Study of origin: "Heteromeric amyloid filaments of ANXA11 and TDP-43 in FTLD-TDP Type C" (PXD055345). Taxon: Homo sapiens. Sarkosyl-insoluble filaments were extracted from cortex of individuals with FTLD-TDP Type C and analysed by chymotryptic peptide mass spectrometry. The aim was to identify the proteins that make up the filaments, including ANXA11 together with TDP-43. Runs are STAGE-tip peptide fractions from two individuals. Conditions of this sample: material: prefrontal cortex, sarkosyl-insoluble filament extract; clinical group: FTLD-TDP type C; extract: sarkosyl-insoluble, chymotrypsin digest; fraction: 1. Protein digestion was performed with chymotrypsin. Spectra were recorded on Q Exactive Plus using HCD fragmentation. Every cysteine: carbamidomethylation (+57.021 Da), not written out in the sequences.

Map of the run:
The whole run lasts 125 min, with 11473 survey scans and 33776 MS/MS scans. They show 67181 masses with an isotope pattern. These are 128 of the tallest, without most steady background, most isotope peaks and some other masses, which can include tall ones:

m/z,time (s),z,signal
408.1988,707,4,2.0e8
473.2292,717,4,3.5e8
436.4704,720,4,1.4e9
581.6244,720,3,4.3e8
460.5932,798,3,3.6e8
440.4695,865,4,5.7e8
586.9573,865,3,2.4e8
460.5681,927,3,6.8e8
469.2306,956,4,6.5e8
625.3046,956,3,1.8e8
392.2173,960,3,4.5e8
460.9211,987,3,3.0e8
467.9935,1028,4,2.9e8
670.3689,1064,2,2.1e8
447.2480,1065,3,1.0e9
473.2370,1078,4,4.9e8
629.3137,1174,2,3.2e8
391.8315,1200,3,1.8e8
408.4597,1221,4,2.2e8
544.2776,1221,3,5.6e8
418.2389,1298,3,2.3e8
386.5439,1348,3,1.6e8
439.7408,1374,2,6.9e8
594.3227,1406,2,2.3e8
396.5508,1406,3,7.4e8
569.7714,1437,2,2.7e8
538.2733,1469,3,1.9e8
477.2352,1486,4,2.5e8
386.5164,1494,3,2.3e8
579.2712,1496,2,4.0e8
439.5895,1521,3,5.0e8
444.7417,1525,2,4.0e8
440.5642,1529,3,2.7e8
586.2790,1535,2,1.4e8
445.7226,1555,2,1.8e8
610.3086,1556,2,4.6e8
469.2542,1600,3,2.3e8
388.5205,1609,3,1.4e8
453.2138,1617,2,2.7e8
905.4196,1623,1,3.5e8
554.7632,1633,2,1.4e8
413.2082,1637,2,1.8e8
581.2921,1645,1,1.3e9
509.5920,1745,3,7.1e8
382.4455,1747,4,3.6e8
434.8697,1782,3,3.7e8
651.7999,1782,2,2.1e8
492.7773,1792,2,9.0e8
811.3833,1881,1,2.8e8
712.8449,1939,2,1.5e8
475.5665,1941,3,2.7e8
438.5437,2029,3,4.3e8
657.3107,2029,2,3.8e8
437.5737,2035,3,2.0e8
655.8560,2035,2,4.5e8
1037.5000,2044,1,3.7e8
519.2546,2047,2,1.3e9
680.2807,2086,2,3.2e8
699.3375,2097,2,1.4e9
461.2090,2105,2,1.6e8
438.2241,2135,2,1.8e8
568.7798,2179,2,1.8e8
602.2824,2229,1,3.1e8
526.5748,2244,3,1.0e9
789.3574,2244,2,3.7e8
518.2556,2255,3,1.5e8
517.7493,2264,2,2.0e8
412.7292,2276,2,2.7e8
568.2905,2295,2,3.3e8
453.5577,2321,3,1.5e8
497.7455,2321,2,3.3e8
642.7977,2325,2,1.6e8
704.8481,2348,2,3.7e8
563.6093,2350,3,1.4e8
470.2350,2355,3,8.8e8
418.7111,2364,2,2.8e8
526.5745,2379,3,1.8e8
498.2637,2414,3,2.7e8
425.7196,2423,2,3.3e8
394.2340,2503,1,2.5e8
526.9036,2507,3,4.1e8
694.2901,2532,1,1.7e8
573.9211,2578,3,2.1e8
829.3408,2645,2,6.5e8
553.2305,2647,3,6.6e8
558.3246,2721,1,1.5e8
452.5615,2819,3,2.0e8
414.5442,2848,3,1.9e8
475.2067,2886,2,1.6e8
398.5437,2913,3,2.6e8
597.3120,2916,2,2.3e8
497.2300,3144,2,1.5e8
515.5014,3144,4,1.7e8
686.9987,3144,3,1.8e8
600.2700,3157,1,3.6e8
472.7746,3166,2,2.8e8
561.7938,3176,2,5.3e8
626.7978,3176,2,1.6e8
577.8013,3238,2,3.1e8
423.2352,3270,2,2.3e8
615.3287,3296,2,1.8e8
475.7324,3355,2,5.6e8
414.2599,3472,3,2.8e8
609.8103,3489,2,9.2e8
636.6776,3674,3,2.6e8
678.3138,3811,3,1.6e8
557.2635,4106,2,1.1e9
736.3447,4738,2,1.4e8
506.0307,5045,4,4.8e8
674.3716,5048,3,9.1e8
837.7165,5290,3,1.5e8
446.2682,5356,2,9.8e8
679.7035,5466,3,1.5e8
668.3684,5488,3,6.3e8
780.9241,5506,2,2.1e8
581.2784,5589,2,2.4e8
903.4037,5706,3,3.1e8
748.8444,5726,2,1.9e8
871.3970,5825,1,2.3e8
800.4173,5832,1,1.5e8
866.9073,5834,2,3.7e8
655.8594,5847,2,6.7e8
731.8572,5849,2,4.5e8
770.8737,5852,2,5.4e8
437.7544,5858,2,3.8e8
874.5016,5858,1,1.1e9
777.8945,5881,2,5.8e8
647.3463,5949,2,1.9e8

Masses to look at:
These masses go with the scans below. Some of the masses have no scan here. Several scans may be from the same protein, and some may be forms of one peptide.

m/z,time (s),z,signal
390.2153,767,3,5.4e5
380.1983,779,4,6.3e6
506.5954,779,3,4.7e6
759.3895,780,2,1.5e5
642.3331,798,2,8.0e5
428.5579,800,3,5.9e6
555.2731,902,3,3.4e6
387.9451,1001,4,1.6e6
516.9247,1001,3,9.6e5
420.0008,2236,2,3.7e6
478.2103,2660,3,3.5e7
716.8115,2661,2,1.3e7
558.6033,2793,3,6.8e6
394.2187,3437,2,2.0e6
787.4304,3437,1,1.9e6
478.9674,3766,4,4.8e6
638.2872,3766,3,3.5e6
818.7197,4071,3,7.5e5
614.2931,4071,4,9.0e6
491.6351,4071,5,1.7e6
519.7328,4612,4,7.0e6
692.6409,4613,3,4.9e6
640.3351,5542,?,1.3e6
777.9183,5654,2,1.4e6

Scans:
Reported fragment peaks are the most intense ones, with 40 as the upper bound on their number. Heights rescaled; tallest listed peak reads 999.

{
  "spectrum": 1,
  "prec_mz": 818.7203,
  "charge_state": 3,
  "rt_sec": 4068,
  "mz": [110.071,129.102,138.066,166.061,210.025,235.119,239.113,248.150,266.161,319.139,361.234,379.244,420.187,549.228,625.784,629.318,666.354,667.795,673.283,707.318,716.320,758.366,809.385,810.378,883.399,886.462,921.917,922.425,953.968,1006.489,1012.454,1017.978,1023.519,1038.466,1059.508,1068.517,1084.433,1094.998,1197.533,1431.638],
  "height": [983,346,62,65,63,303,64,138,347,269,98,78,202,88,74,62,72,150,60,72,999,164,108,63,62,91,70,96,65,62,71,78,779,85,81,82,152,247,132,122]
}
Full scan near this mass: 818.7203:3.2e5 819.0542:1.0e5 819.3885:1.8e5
Matches:
- HKLATDKNDPHLCDFIETHY	firm, 99%
Source protein: Ferritin heavy chain (FTH1, P02794)
Peak annotations:
- immonium H, 110.071
- int PH, 235.119
- int TH, 239.113
- b2-H2O, 248.150
- b2, 266.161
- y2, 319.139
- b3-H2O, 361.234
- b3, 379.244
- y3, 420.187
- y4, 549.228
- b11^2, 629.318
- b6, 666.354
- y10^2, 667.795
- y11-H2O^2, 707.318
- y11^2, 716.320
- y6, 809.385
- b9-NH3, 1006.489
- b17^2, 1017.978
- b9, 1023.519
- y17^2, 1038.466
- b18-H2O^2, 1059.508
- b18^2, 1068.517
- y8, 1084.433
- y18^2, 1094.998
- y9, 1197.533
- y11, 1431.638

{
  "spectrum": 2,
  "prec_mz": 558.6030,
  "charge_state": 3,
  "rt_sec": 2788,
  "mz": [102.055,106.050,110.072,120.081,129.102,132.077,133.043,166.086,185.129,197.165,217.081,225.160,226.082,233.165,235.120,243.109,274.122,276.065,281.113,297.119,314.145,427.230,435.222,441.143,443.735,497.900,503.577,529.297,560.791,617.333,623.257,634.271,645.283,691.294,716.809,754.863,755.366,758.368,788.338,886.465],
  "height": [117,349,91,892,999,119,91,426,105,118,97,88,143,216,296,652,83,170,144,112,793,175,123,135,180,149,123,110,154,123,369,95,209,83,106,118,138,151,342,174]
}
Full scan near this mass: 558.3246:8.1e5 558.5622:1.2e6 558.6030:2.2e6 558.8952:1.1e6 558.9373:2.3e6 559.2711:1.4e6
Matches:
- KLATDKNDPHLCDF	firm, 99%
Source protein: Ferritin heavy chain (FTH1, P02794)
Peak annotations:
- immonium H, 110.072
- immonium F, 120.081
- immonium C(cam), 133.043
- y1, 166.086
- b2-NH3, 225.160
- y2, 281.113
- b8-NH3^2, 435.222
- y3, 441.143
- b8^2, 443.735
- b5, 529.297
- b10^2, 560.791
- b11^2, 617.333
- int PHLCD, 623.257
- y12^2, 716.809
- b13^2, 754.863
- b13^2 M+1, 755.366
- y6, 788.338
- b8, 886.465

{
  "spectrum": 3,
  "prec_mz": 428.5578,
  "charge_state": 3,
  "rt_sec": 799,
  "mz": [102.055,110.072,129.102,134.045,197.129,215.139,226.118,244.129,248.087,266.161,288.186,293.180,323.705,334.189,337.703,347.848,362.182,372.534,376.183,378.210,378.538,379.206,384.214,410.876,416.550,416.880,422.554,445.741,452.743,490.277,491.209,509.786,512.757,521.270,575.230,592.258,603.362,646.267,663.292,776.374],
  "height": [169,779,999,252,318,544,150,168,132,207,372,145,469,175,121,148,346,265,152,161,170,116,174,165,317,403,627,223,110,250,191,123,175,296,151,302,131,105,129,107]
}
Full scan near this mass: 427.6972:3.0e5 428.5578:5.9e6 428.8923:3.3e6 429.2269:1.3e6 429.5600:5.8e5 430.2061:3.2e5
Matches:
- ELHKLATDKND	firm, 99%
Source protein: Ferritin heavy chain (FTH1, P02794)
Peak annotations:
- a1, 102.055
- immonium H, 110.072
- y1, 134.045
- a2, 215.139
- int DK, 244.129
- y2, 248.087
- int HK, 266.161
- b6-H2O^2, 337.703
- y9^3, 347.848
- b3-H2O, 362.182
- y3, 376.183
- precursor-H2O^3, 422.554
- b8-H2O^2, 445.741
- y8^2, 452.743
- b4-H2O, 490.277
- y4, 491.209
- b9-H2O^2, 509.786
- y9-NH3^2, 512.757
- y9^2, 521.270
- y5-NH3, 575.230
- y5, 592.258
- b5-H2O, 603.362
- y6-NH3, 646.267
- y6, 663.292
- y7, 776.374

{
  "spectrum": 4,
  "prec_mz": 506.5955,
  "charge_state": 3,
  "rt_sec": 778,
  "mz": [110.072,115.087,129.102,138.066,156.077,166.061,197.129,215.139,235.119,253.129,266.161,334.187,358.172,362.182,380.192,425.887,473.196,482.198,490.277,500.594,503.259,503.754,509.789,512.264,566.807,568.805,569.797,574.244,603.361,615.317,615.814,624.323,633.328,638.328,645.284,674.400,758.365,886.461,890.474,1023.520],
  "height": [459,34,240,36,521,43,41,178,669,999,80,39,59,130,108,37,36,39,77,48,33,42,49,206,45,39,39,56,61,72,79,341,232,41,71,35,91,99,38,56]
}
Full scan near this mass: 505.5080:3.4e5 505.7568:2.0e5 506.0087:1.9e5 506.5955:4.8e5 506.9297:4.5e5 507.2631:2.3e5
Against scan 3, the neutral mass is about 234.11 Da heavier. Shifted by that mass, divided by the ion's charge: that scan's y2 to 482.198 (y4 here), y8^2 to 569.797 (y10^2 here), y9^2 to 638.328 (y11^2 here), y9^3 to 425.887 (y11^3 here).
Matches:
- ELHKLATDKNDPH	good, 90%
Source protein: Ferritin heavy chain (FTH1, P02794)
Peak annotations:
- immonium H, 110.072
- y1-H2O, 138.066
- y1, 156.077
- a2, 215.139
- y2-H2O, 235.119
- y2, 253.129
- int HK, 266.161
- int DKN, 358.172
- b3-H2O, 362.182
- b3, 380.192
- y11^3, 425.887
- int DKND, 473.196
- y4, 482.198
- b4-H2O, 490.277
- precursor-H2O^3, 500.594
- b9-H2O^2, 509.789
- b10-H2O^2, 566.807
- y10^2, 569.797
- b5-H2O, 603.361
- b11-H2O^2, 624.323
- b11^2, 633.328
- y11^2, 638.328
- b6-H2O, 674.400
- b8-H2O, 890.474

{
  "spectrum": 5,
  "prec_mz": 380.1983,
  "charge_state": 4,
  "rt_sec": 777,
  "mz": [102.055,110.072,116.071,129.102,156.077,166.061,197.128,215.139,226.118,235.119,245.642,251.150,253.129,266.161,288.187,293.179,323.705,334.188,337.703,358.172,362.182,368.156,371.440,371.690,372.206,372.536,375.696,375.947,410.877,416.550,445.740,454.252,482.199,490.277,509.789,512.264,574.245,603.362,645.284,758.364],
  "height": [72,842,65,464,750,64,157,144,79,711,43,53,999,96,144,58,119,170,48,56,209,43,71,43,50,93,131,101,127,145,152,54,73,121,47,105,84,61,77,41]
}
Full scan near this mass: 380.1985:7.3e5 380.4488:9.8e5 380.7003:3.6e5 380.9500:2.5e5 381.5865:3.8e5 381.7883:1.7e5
The same neutral mass as scan 4, in a different charge state and at about the same time. The peaks in common include scan 4's y1, y2 and y4.
Matches:
- ELHKLATDKNDPH	good, 90%
Source protein: Ferritin heavy chain (FTH1, P02794)
Peak annotations:
- a1, 102.055
- immonium H, 110.072
- y1, 156.077
- a2, 215.139
- y2-H2O, 235.119
- b4-H2O^2, 245.642
- int LH, 251.150
- y2, 253.129
- int HK, 266.161
- b6-H2O^2, 337.703
- int DKN, 358.172
- b3-H2O, 362.182
- y3, 368.156
- precursor-H2O^4, 375.696
- precursor-NH3^4, 375.947
- b8-H2O^2, 445.740
- y4, 482.199
- b4-H2O, 490.277
- b9-H2O^2, 509.789
- b5-H2O, 603.362

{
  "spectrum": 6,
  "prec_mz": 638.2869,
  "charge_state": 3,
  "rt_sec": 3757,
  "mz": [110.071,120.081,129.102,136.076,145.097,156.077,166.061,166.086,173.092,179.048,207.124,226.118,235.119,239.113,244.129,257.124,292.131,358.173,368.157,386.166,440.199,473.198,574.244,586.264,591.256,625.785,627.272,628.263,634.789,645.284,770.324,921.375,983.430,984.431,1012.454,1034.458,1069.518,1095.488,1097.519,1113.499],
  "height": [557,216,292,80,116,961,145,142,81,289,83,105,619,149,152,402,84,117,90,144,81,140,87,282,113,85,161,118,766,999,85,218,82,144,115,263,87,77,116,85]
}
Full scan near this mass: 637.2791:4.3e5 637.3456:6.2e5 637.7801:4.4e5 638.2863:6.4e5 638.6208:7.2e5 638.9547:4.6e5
Matches:
- ATDKNDPHLCDFIETH	firm, 99%
Source protein: Ferritin heavy chain (FTH1, P02794)
Peak annotations:
- immonium H, 110.071
- immonium F, 120.081
- a2, 145.097
- y1, 156.077
- b2, 173.092
- int PH-CO, 207.124
- int PH, 235.119
- y2-H2O, 239.113
- int DK, 244.129
- y2, 257.124
- int DKN, 358.173
- y3-H2O, 368.157
- y3, 386.166
- b8^2, 440.199
- int DKND, 473.198
- y9^2, 586.264
- y10-H2O^2, 625.785
- b6-H2O, 627.272
- b6-NH3, 628.263
- y10^2, 634.789
- b6, 645.284
- int PHLCDF, 770.324
- y7, 921.375
- y8, 1034.458

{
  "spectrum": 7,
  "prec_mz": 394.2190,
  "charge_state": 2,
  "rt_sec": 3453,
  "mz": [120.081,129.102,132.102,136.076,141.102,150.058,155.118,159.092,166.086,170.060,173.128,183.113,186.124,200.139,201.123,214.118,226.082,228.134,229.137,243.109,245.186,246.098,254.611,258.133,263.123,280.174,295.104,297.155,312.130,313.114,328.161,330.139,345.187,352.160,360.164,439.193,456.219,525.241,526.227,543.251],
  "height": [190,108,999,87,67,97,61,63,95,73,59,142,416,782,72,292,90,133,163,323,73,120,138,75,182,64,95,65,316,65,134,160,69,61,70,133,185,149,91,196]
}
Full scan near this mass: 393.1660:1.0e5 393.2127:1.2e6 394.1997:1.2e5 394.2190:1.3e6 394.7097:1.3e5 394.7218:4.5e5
Matches:
- NVNQSLL	firm, 98%
Source protein: Ferritin heavy chain (FTH1, P02794) (or a close relative)
Peak annotations:
- y1, 132.102
- a2, 186.124
- b2, 214.118
- y2, 245.186
- int NQS-H2O, 312.130
- b3, 328.161
- int NQS, 330.139
- b4-NH3, 439.193
- b4, 456.219
- b5-H2O, 525.241
- b5-NH3, 526.227
- b5, 543.251

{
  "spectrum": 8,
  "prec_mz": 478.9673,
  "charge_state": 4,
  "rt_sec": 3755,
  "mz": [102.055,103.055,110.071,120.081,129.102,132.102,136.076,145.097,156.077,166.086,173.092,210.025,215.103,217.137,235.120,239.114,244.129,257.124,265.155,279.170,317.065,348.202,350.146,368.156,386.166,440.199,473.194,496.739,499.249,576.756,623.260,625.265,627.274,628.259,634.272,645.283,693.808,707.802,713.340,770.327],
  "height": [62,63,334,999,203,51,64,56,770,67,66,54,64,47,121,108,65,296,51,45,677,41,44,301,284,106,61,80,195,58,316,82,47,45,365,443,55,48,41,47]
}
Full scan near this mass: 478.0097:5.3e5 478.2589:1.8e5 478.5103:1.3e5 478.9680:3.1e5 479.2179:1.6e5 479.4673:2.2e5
Same neutral mass as scan 6, in a different charge state and at about the same time. Recurring here: that scan's b2, b6, b8^2, y1, y2 and y3.
Matches:
- ATDKNDPHLCDFIETH	firm, 99%
Source protein: Ferritin heavy chain (FTH1, P02794)
Peak annotations:
- immonium E, 102.055
- immonium H, 110.071
- immonium F, 120.081
- a2, 145.097
- y1, 156.077
- b2, 173.092
- int PH, 235.120
- y2-H2O, 239.114
- int DK, 244.129
- y2, 257.124
- int PHL, 348.202
- int DPH, 350.146
- y3-H2O, 368.156
- y3, 386.166
- b8^2, 440.199
- int DKND, 473.194
- b9^2, 496.739
- y4, 499.249
- b10^2, 576.756
- int PHLCD, 623.260
- b11-H2O^2, 625.265
- b6-H2O, 627.274
- b6-NH3, 628.259
- b11^2, 634.272
- b6, 645.283
- b12^2, 707.802
- int PHLCDF, 770.327

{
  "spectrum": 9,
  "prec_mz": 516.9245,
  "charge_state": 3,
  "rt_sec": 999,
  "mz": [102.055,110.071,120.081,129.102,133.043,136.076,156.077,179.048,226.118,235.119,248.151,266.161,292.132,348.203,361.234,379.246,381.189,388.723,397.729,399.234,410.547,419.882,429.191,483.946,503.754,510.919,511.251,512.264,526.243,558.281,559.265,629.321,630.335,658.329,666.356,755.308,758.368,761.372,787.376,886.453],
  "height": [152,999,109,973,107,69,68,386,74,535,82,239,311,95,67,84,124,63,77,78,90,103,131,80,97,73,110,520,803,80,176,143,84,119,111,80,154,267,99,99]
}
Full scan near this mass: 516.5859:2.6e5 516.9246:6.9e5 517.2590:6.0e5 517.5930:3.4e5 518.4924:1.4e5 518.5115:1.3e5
Against scan 1, this peptide measures about 905.39 Da lighter. The peaks in common include scan 1's b2, b3, b6 and b11^2. Moved by the same mass: scan 1's y8 to 179.048 (y1 here), y11 to 526.243 (y4 here).
Matches:
- HKLATDKNDPHLC	firm, 99%
Source protein: Ferritin heavy chain (FTH1, P02794)
Peak annotations:
- immonium H, 110.071
- immonium C(cam), 133.043
- y1, 179.048
- int PH, 235.119
- b2-H2O, 248.151
- b2, 266.161
- y2, 292.132
- int PHL, 348.203
- b3-H2O, 361.234
- b3, 379.246
- b7-H2O^2, 388.723
- b7^2, 397.729
- y3, 429.191
- b9-NH3^2, 503.754
- precursor-H2O^3, 510.919
- precursor-NH3^3, 511.251
- b9^2, 512.264
- y4, 526.243
- b11^2, 629.321
- b6, 666.356
- y6, 755.308

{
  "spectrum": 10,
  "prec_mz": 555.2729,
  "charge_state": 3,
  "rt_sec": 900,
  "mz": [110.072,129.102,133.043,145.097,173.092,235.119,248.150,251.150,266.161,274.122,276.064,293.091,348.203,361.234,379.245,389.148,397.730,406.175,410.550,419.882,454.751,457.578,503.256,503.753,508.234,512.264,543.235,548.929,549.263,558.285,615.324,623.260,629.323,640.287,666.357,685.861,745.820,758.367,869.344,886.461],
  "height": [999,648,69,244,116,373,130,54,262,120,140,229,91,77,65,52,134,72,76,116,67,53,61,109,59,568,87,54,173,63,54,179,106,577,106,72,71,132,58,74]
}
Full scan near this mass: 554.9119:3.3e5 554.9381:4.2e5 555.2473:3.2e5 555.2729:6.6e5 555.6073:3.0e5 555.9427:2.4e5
Against scan 9, this peptide measures about 115.05 Da heavier. Shared peaks include that scan's b2, b3, b6, b7^2, b9^2 and b11^2.
Matches:
- HKLATDKNDPHLCD	good, 90%
Source protein: Ferritin heavy chain (FTH1, P02794)
Peak annotations:
- immonium H, 110.072
- immonium C(cam), 133.043
- int AT-CO, 145.097
- int AT, 173.092
- int PH, 235.119
- b2-H2O, 248.150
- int HL, 251.150
- b2, 266.161
- int LC, 274.122
- y2-H2O, 276.064
- int PHL, 348.203
- b3-H2O, 361.234
- b3, 379.245
- y3-H2O, 389.148
- b7^2, 397.730
- b8^2, 454.751
- b9-H2O^2, 503.256
- b9-NH3^2, 503.753
- int PHLC, 508.234
- b9^2, 512.264
- precursor-H2O^3, 549.263
- y5-H2O, 623.260
- b11^2, 629.323
- b6, 666.357
- b12^2, 685.861

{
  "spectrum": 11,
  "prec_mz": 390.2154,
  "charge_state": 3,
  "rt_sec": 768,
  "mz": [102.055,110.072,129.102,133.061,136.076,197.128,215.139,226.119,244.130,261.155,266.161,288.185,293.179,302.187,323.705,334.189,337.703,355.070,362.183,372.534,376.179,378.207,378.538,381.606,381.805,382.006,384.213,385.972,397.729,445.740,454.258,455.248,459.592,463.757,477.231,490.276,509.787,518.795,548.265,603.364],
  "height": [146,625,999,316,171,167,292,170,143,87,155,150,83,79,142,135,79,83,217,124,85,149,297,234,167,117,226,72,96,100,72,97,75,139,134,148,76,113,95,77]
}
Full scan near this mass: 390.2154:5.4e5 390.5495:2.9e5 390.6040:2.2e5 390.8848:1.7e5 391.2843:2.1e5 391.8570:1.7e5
Relative to scan 3, this peptide measures about 115.03 Da lighter. Moved by the same mass: that scan's y2 to 133.061 (y1 here), y3 to 261.155 (y2 here), y4 to 376.179 (y3 here), y5 to 477.231 (y4 here), y6 to 548.265 (y5 here).
Matches:
- ELHKLATDKN	firm, 99%
Source protein: Ferritin heavy chain (FTH1, P02794)
Peak annotations:
- a1, 102.055
- immonium H, 110.072
- y1, 133.061
- a2, 215.139
- y2-NH3, 244.130
- y2, 261.155
- int HK, 266.161
- b5-H2O^2, 302.187
- b6-H2O^2, 337.703
- b3-H2O, 362.183
- y3, 376.179
- precursor-H2O^3, 384.213
- b8-H2O^2, 445.740
- y8-NH3^2, 455.248
- y8^2, 463.757
- y4, 477.231
- b4-H2O, 490.276
- b9-H2O^2, 509.787
- b9^2, 518.795
- y5, 548.265
- b5-H2O, 603.364

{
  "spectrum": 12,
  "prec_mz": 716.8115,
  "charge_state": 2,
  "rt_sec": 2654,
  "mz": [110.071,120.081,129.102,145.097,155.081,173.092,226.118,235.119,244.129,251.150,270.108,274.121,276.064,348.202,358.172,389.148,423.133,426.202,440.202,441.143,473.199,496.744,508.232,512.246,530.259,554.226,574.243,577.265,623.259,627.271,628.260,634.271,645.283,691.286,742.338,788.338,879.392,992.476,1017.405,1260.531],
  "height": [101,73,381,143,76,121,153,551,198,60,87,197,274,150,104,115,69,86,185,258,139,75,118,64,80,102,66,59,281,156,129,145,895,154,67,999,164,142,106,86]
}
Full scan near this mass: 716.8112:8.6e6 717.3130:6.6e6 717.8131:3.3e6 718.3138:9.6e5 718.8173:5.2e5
Compared with scan 2, this peptide measures about 241.18 Da lighter. Shared peaks include that scan's y3 and y6. Moved by the same mass, divided by the ion's charge: scan 2's b8 to 645.283 (b6 here), b10^2 to 440.202 (b8^2 here), b11^2 to 496.744 (b9^2 here), b13^2 to 634.271 (b11^2 here).
Matches:
- ATDKNDPHLCDF	firm, 99%
Source protein: Ferritin heavy chain (FTH1, P02794)
Peak annotations:
- immonium H, 110.071
- immonium F, 120.081
- a2, 145.097
- b2-H2O, 155.081
- b2, 173.092
- int PH, 235.119
- int DK, 244.129
- int HL, 251.150
- b3-H2O, 270.108
- int LC, 274.121
- int CD, 276.064
- int PHL, 348.202
- int DKN, 358.172
- int LCD, 389.148
- y3-H2O, 423.133
- b8^2, 440.202
- y3, 441.143
- int DKND, 473.199
- b9^2, 496.744
- int PHLC, 508.232
- b5-H2O, 512.246
- b5, 530.259
- y4, 554.226
- int PHLCD, 623.259
- b6-H2O, 627.271
- b6-NH3, 628.260
- b11^2, 634.271
- b6, 645.283
- y5, 691.286
- b7, 742.338
- y6, 788.338
- b8, 879.392
- b9, 992.476
- y8, 1017.405
- y10, 1260.531

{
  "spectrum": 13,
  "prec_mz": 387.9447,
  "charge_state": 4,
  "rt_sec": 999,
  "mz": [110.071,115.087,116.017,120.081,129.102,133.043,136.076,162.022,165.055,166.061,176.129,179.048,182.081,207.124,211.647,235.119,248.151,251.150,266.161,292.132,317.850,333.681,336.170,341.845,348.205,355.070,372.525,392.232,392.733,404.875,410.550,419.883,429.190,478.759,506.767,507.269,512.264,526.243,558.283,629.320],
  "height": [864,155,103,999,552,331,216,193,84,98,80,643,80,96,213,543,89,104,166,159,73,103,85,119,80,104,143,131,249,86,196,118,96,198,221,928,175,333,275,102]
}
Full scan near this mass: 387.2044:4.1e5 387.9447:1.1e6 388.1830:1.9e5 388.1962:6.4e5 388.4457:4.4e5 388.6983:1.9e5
The same neutral mass as scan 9, at another charge and at about the same time. The peaks in common include that scan's b2, b9^2, b11^2, y1, y2, y3 and y4.
Matches:
- HKLATDKNDPHLC	firm, 98%
Source protein: Ferritin heavy chain (FTH1, P02794)
Peak annotations:
- immonium H, 110.071
- immonium C(cam), 133.043
- y1, 179.048
- b2-H2O, 248.151
- b2, 266.161
- y2, 292.132
- b6^2, 333.681
- b9^3, 341.845
- int PHL, 348.205
- b11^3, 419.883
- y3, 429.190
- b9^2, 512.264
- y4, 526.243
- b11^2, 629.320

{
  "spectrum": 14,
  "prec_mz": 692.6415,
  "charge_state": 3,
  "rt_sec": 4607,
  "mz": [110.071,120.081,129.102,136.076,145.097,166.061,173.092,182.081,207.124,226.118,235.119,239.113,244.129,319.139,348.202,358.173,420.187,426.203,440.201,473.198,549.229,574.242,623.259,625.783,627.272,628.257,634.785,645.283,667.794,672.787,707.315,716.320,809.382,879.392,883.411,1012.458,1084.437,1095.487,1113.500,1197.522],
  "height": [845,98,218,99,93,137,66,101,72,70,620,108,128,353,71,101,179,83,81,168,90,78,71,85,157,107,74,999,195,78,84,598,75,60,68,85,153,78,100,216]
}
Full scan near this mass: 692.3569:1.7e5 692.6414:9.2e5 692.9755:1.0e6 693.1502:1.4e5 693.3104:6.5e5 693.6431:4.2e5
Against scan 8, this peptide measures about 163.06 Da heavier. The peaks in common include scan 8's b2, b6 and b8^2. Moved by the same mass: scan 8's y1 to 319.139 (y2 here), y2 to 420.187 (y3 here), y3 to 549.229 (y4 here).
Matches:
- ATDKNDPHLCDFIETHY	firm, 99%
Source protein: Ferritin heavy chain (FTH1, P02794)
Peak annotations:
- immonium H, 110.071
- immonium F, 120.081
- immonium Y, 136.076
- a2, 145.097
- b2, 173.092
- y1, 182.081
- int PH-CO, 207.124
- int PH, 235.119
- int TH, 239.113
- int DK, 244.129
- y2, 319.139
- int PHL, 348.202
- int DKN, 358.173
- y3, 420.187
- b8^2, 440.201
- int DKND, 473.198
- y4, 549.229
- int PHLCD, 623.259
- b6-H2O, 627.272
- b6-NH3, 628.257
- b6, 645.283
- y10^2, 667.794
- y11-H2O^2, 707.315
- y11^2, 716.320
- y6, 809.382
- b8, 879.392
- y8, 1084.437
- y9, 1197.522

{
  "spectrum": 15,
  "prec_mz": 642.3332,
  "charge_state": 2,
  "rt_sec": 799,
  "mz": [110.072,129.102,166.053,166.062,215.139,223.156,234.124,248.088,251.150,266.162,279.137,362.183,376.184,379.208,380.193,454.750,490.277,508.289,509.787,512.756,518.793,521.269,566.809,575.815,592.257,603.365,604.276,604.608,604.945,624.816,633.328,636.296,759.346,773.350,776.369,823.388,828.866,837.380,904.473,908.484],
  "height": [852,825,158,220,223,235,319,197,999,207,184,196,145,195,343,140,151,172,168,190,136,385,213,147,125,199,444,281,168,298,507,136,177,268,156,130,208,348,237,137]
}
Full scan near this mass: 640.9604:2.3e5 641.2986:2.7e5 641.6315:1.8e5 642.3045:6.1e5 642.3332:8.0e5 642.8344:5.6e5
Same neutral mass as scan 3, in a different charge state and at about the same time. Shared peaks include scan 3's y2, y3, y5 and y9^2.
Matches:
- ELHKLATDKND	firm, 99%
Source protein: Ferritin heavy chain (FTH1, P02794)
Peak annotations:
- immonium H, 110.072
- a2, 215.139
- int LH-CO, 223.156
- y2, 248.088
- int LH, 251.150
- int HK, 266.162
- b3-H2O, 362.183
- y3, 376.184
- b3, 380.193
- b8^2, 454.750
- b4-H2O, 490.277
- b4, 508.289
- b9-H2O^2, 509.787
- y9-NH3^2, 512.756
- b9^2, 518.793
- y9^2, 521.269
- b10-H2O^2, 566.809
- b10^2, 575.815
- y5, 592.257
- b5-H2O, 603.365
- precursor-H2O^2, 633.328
- y7-NH3, 759.346
- y8, 904.473
- b8, 908.484

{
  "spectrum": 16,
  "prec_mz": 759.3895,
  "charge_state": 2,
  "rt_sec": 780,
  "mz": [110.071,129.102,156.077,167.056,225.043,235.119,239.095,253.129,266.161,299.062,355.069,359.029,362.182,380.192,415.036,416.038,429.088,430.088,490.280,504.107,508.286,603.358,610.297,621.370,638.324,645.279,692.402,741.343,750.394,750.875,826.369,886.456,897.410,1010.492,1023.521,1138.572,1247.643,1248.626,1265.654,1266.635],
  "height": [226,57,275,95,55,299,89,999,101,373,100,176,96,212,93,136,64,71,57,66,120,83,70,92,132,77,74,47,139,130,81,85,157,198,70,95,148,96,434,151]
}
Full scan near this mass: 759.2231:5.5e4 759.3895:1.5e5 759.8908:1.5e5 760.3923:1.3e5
Same neutral mass as scan 4, in a different charge state and at about the same time. Recurring here: that scan's b3, y1, y2 and y11^2.
Matches:
- ELHKLATDKNDPH	firm, 99%
Source protein: Ferritin heavy chain (FTH1, P02794)
Peak annotations:
- immonium H, 110.071
- y1, 156.077
- y2-H2O, 235.119
- y2, 253.129
- int HK, 266.161
- b3-H2O, 362.182
- b3, 380.192
- b4-H2O, 490.280
- b4, 508.286
- b5-H2O, 603.358
- y5, 610.297
- b5, 621.370
- y11^2, 638.324
- b6, 692.402
- precursor-H2O^2, 750.394
- precursor-NH3^2, 750.875
- y7, 826.369
- y8, 897.410
- y9, 1010.492
- y10, 1138.572
- b11-H2O, 1247.643
- b11-NH3, 1248.626
- b11, 1265.654

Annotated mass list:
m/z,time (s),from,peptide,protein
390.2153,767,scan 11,ELHKLATDKN,FTH1
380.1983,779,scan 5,ELHKLATDKNDPH,FTH1
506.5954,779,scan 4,ELHKLATDKNDPH,FTH1
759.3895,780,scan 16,ELHKLATDKNDPH,FTH1
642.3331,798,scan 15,ELHKLATDKND,FTH1
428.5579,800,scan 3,ELHKLATDKND,FTH1
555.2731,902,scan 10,HKLATDKNDPHLCD,FTH1
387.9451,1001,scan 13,HKLATDKNDPHLC,FTH1
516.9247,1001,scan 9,HKLATDKNDPHLC,FTH1
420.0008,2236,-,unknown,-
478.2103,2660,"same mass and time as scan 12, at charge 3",ATDKNDPHLCDF,FTH1
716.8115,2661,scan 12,ATDKNDPHLCDF,FTH1
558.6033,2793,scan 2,KLATDKNDPHLCDF,FTH1
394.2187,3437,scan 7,NVNQSLL,FTH1 (or a close relative)
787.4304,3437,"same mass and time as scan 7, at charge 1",NVNQSLL,FTH1 (or a close relative)
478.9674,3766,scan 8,ATDKNDPHLCDFIETH,FTH1
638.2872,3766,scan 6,ATDKNDPHLCDFIETH,FTH1
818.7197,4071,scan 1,HKLATDKNDPHLCDFIETHY,FTH1
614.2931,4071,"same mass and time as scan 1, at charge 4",HKLATDKNDPHLCDFIETHY,FTH1
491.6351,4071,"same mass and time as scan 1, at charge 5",HKLATDKNDPHLCDFIETHY,FTH1
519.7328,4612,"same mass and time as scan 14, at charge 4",ATDKNDPHLCDFIETHY,FTH1
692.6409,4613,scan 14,ATDKNDPHLCDFIETHY,FTH1
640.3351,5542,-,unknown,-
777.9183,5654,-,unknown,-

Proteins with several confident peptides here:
- Scans 1, 2, 3, 4, 5, 6, 7, 8, 9, 10, 11, 12, 13, 14, 15 and 16: 11 peptides of Ferritin heavy chain (FTH1, P02794). These scans cover residues 110-138 of its 183 residues. 1 of the peptides could also come from a close relative.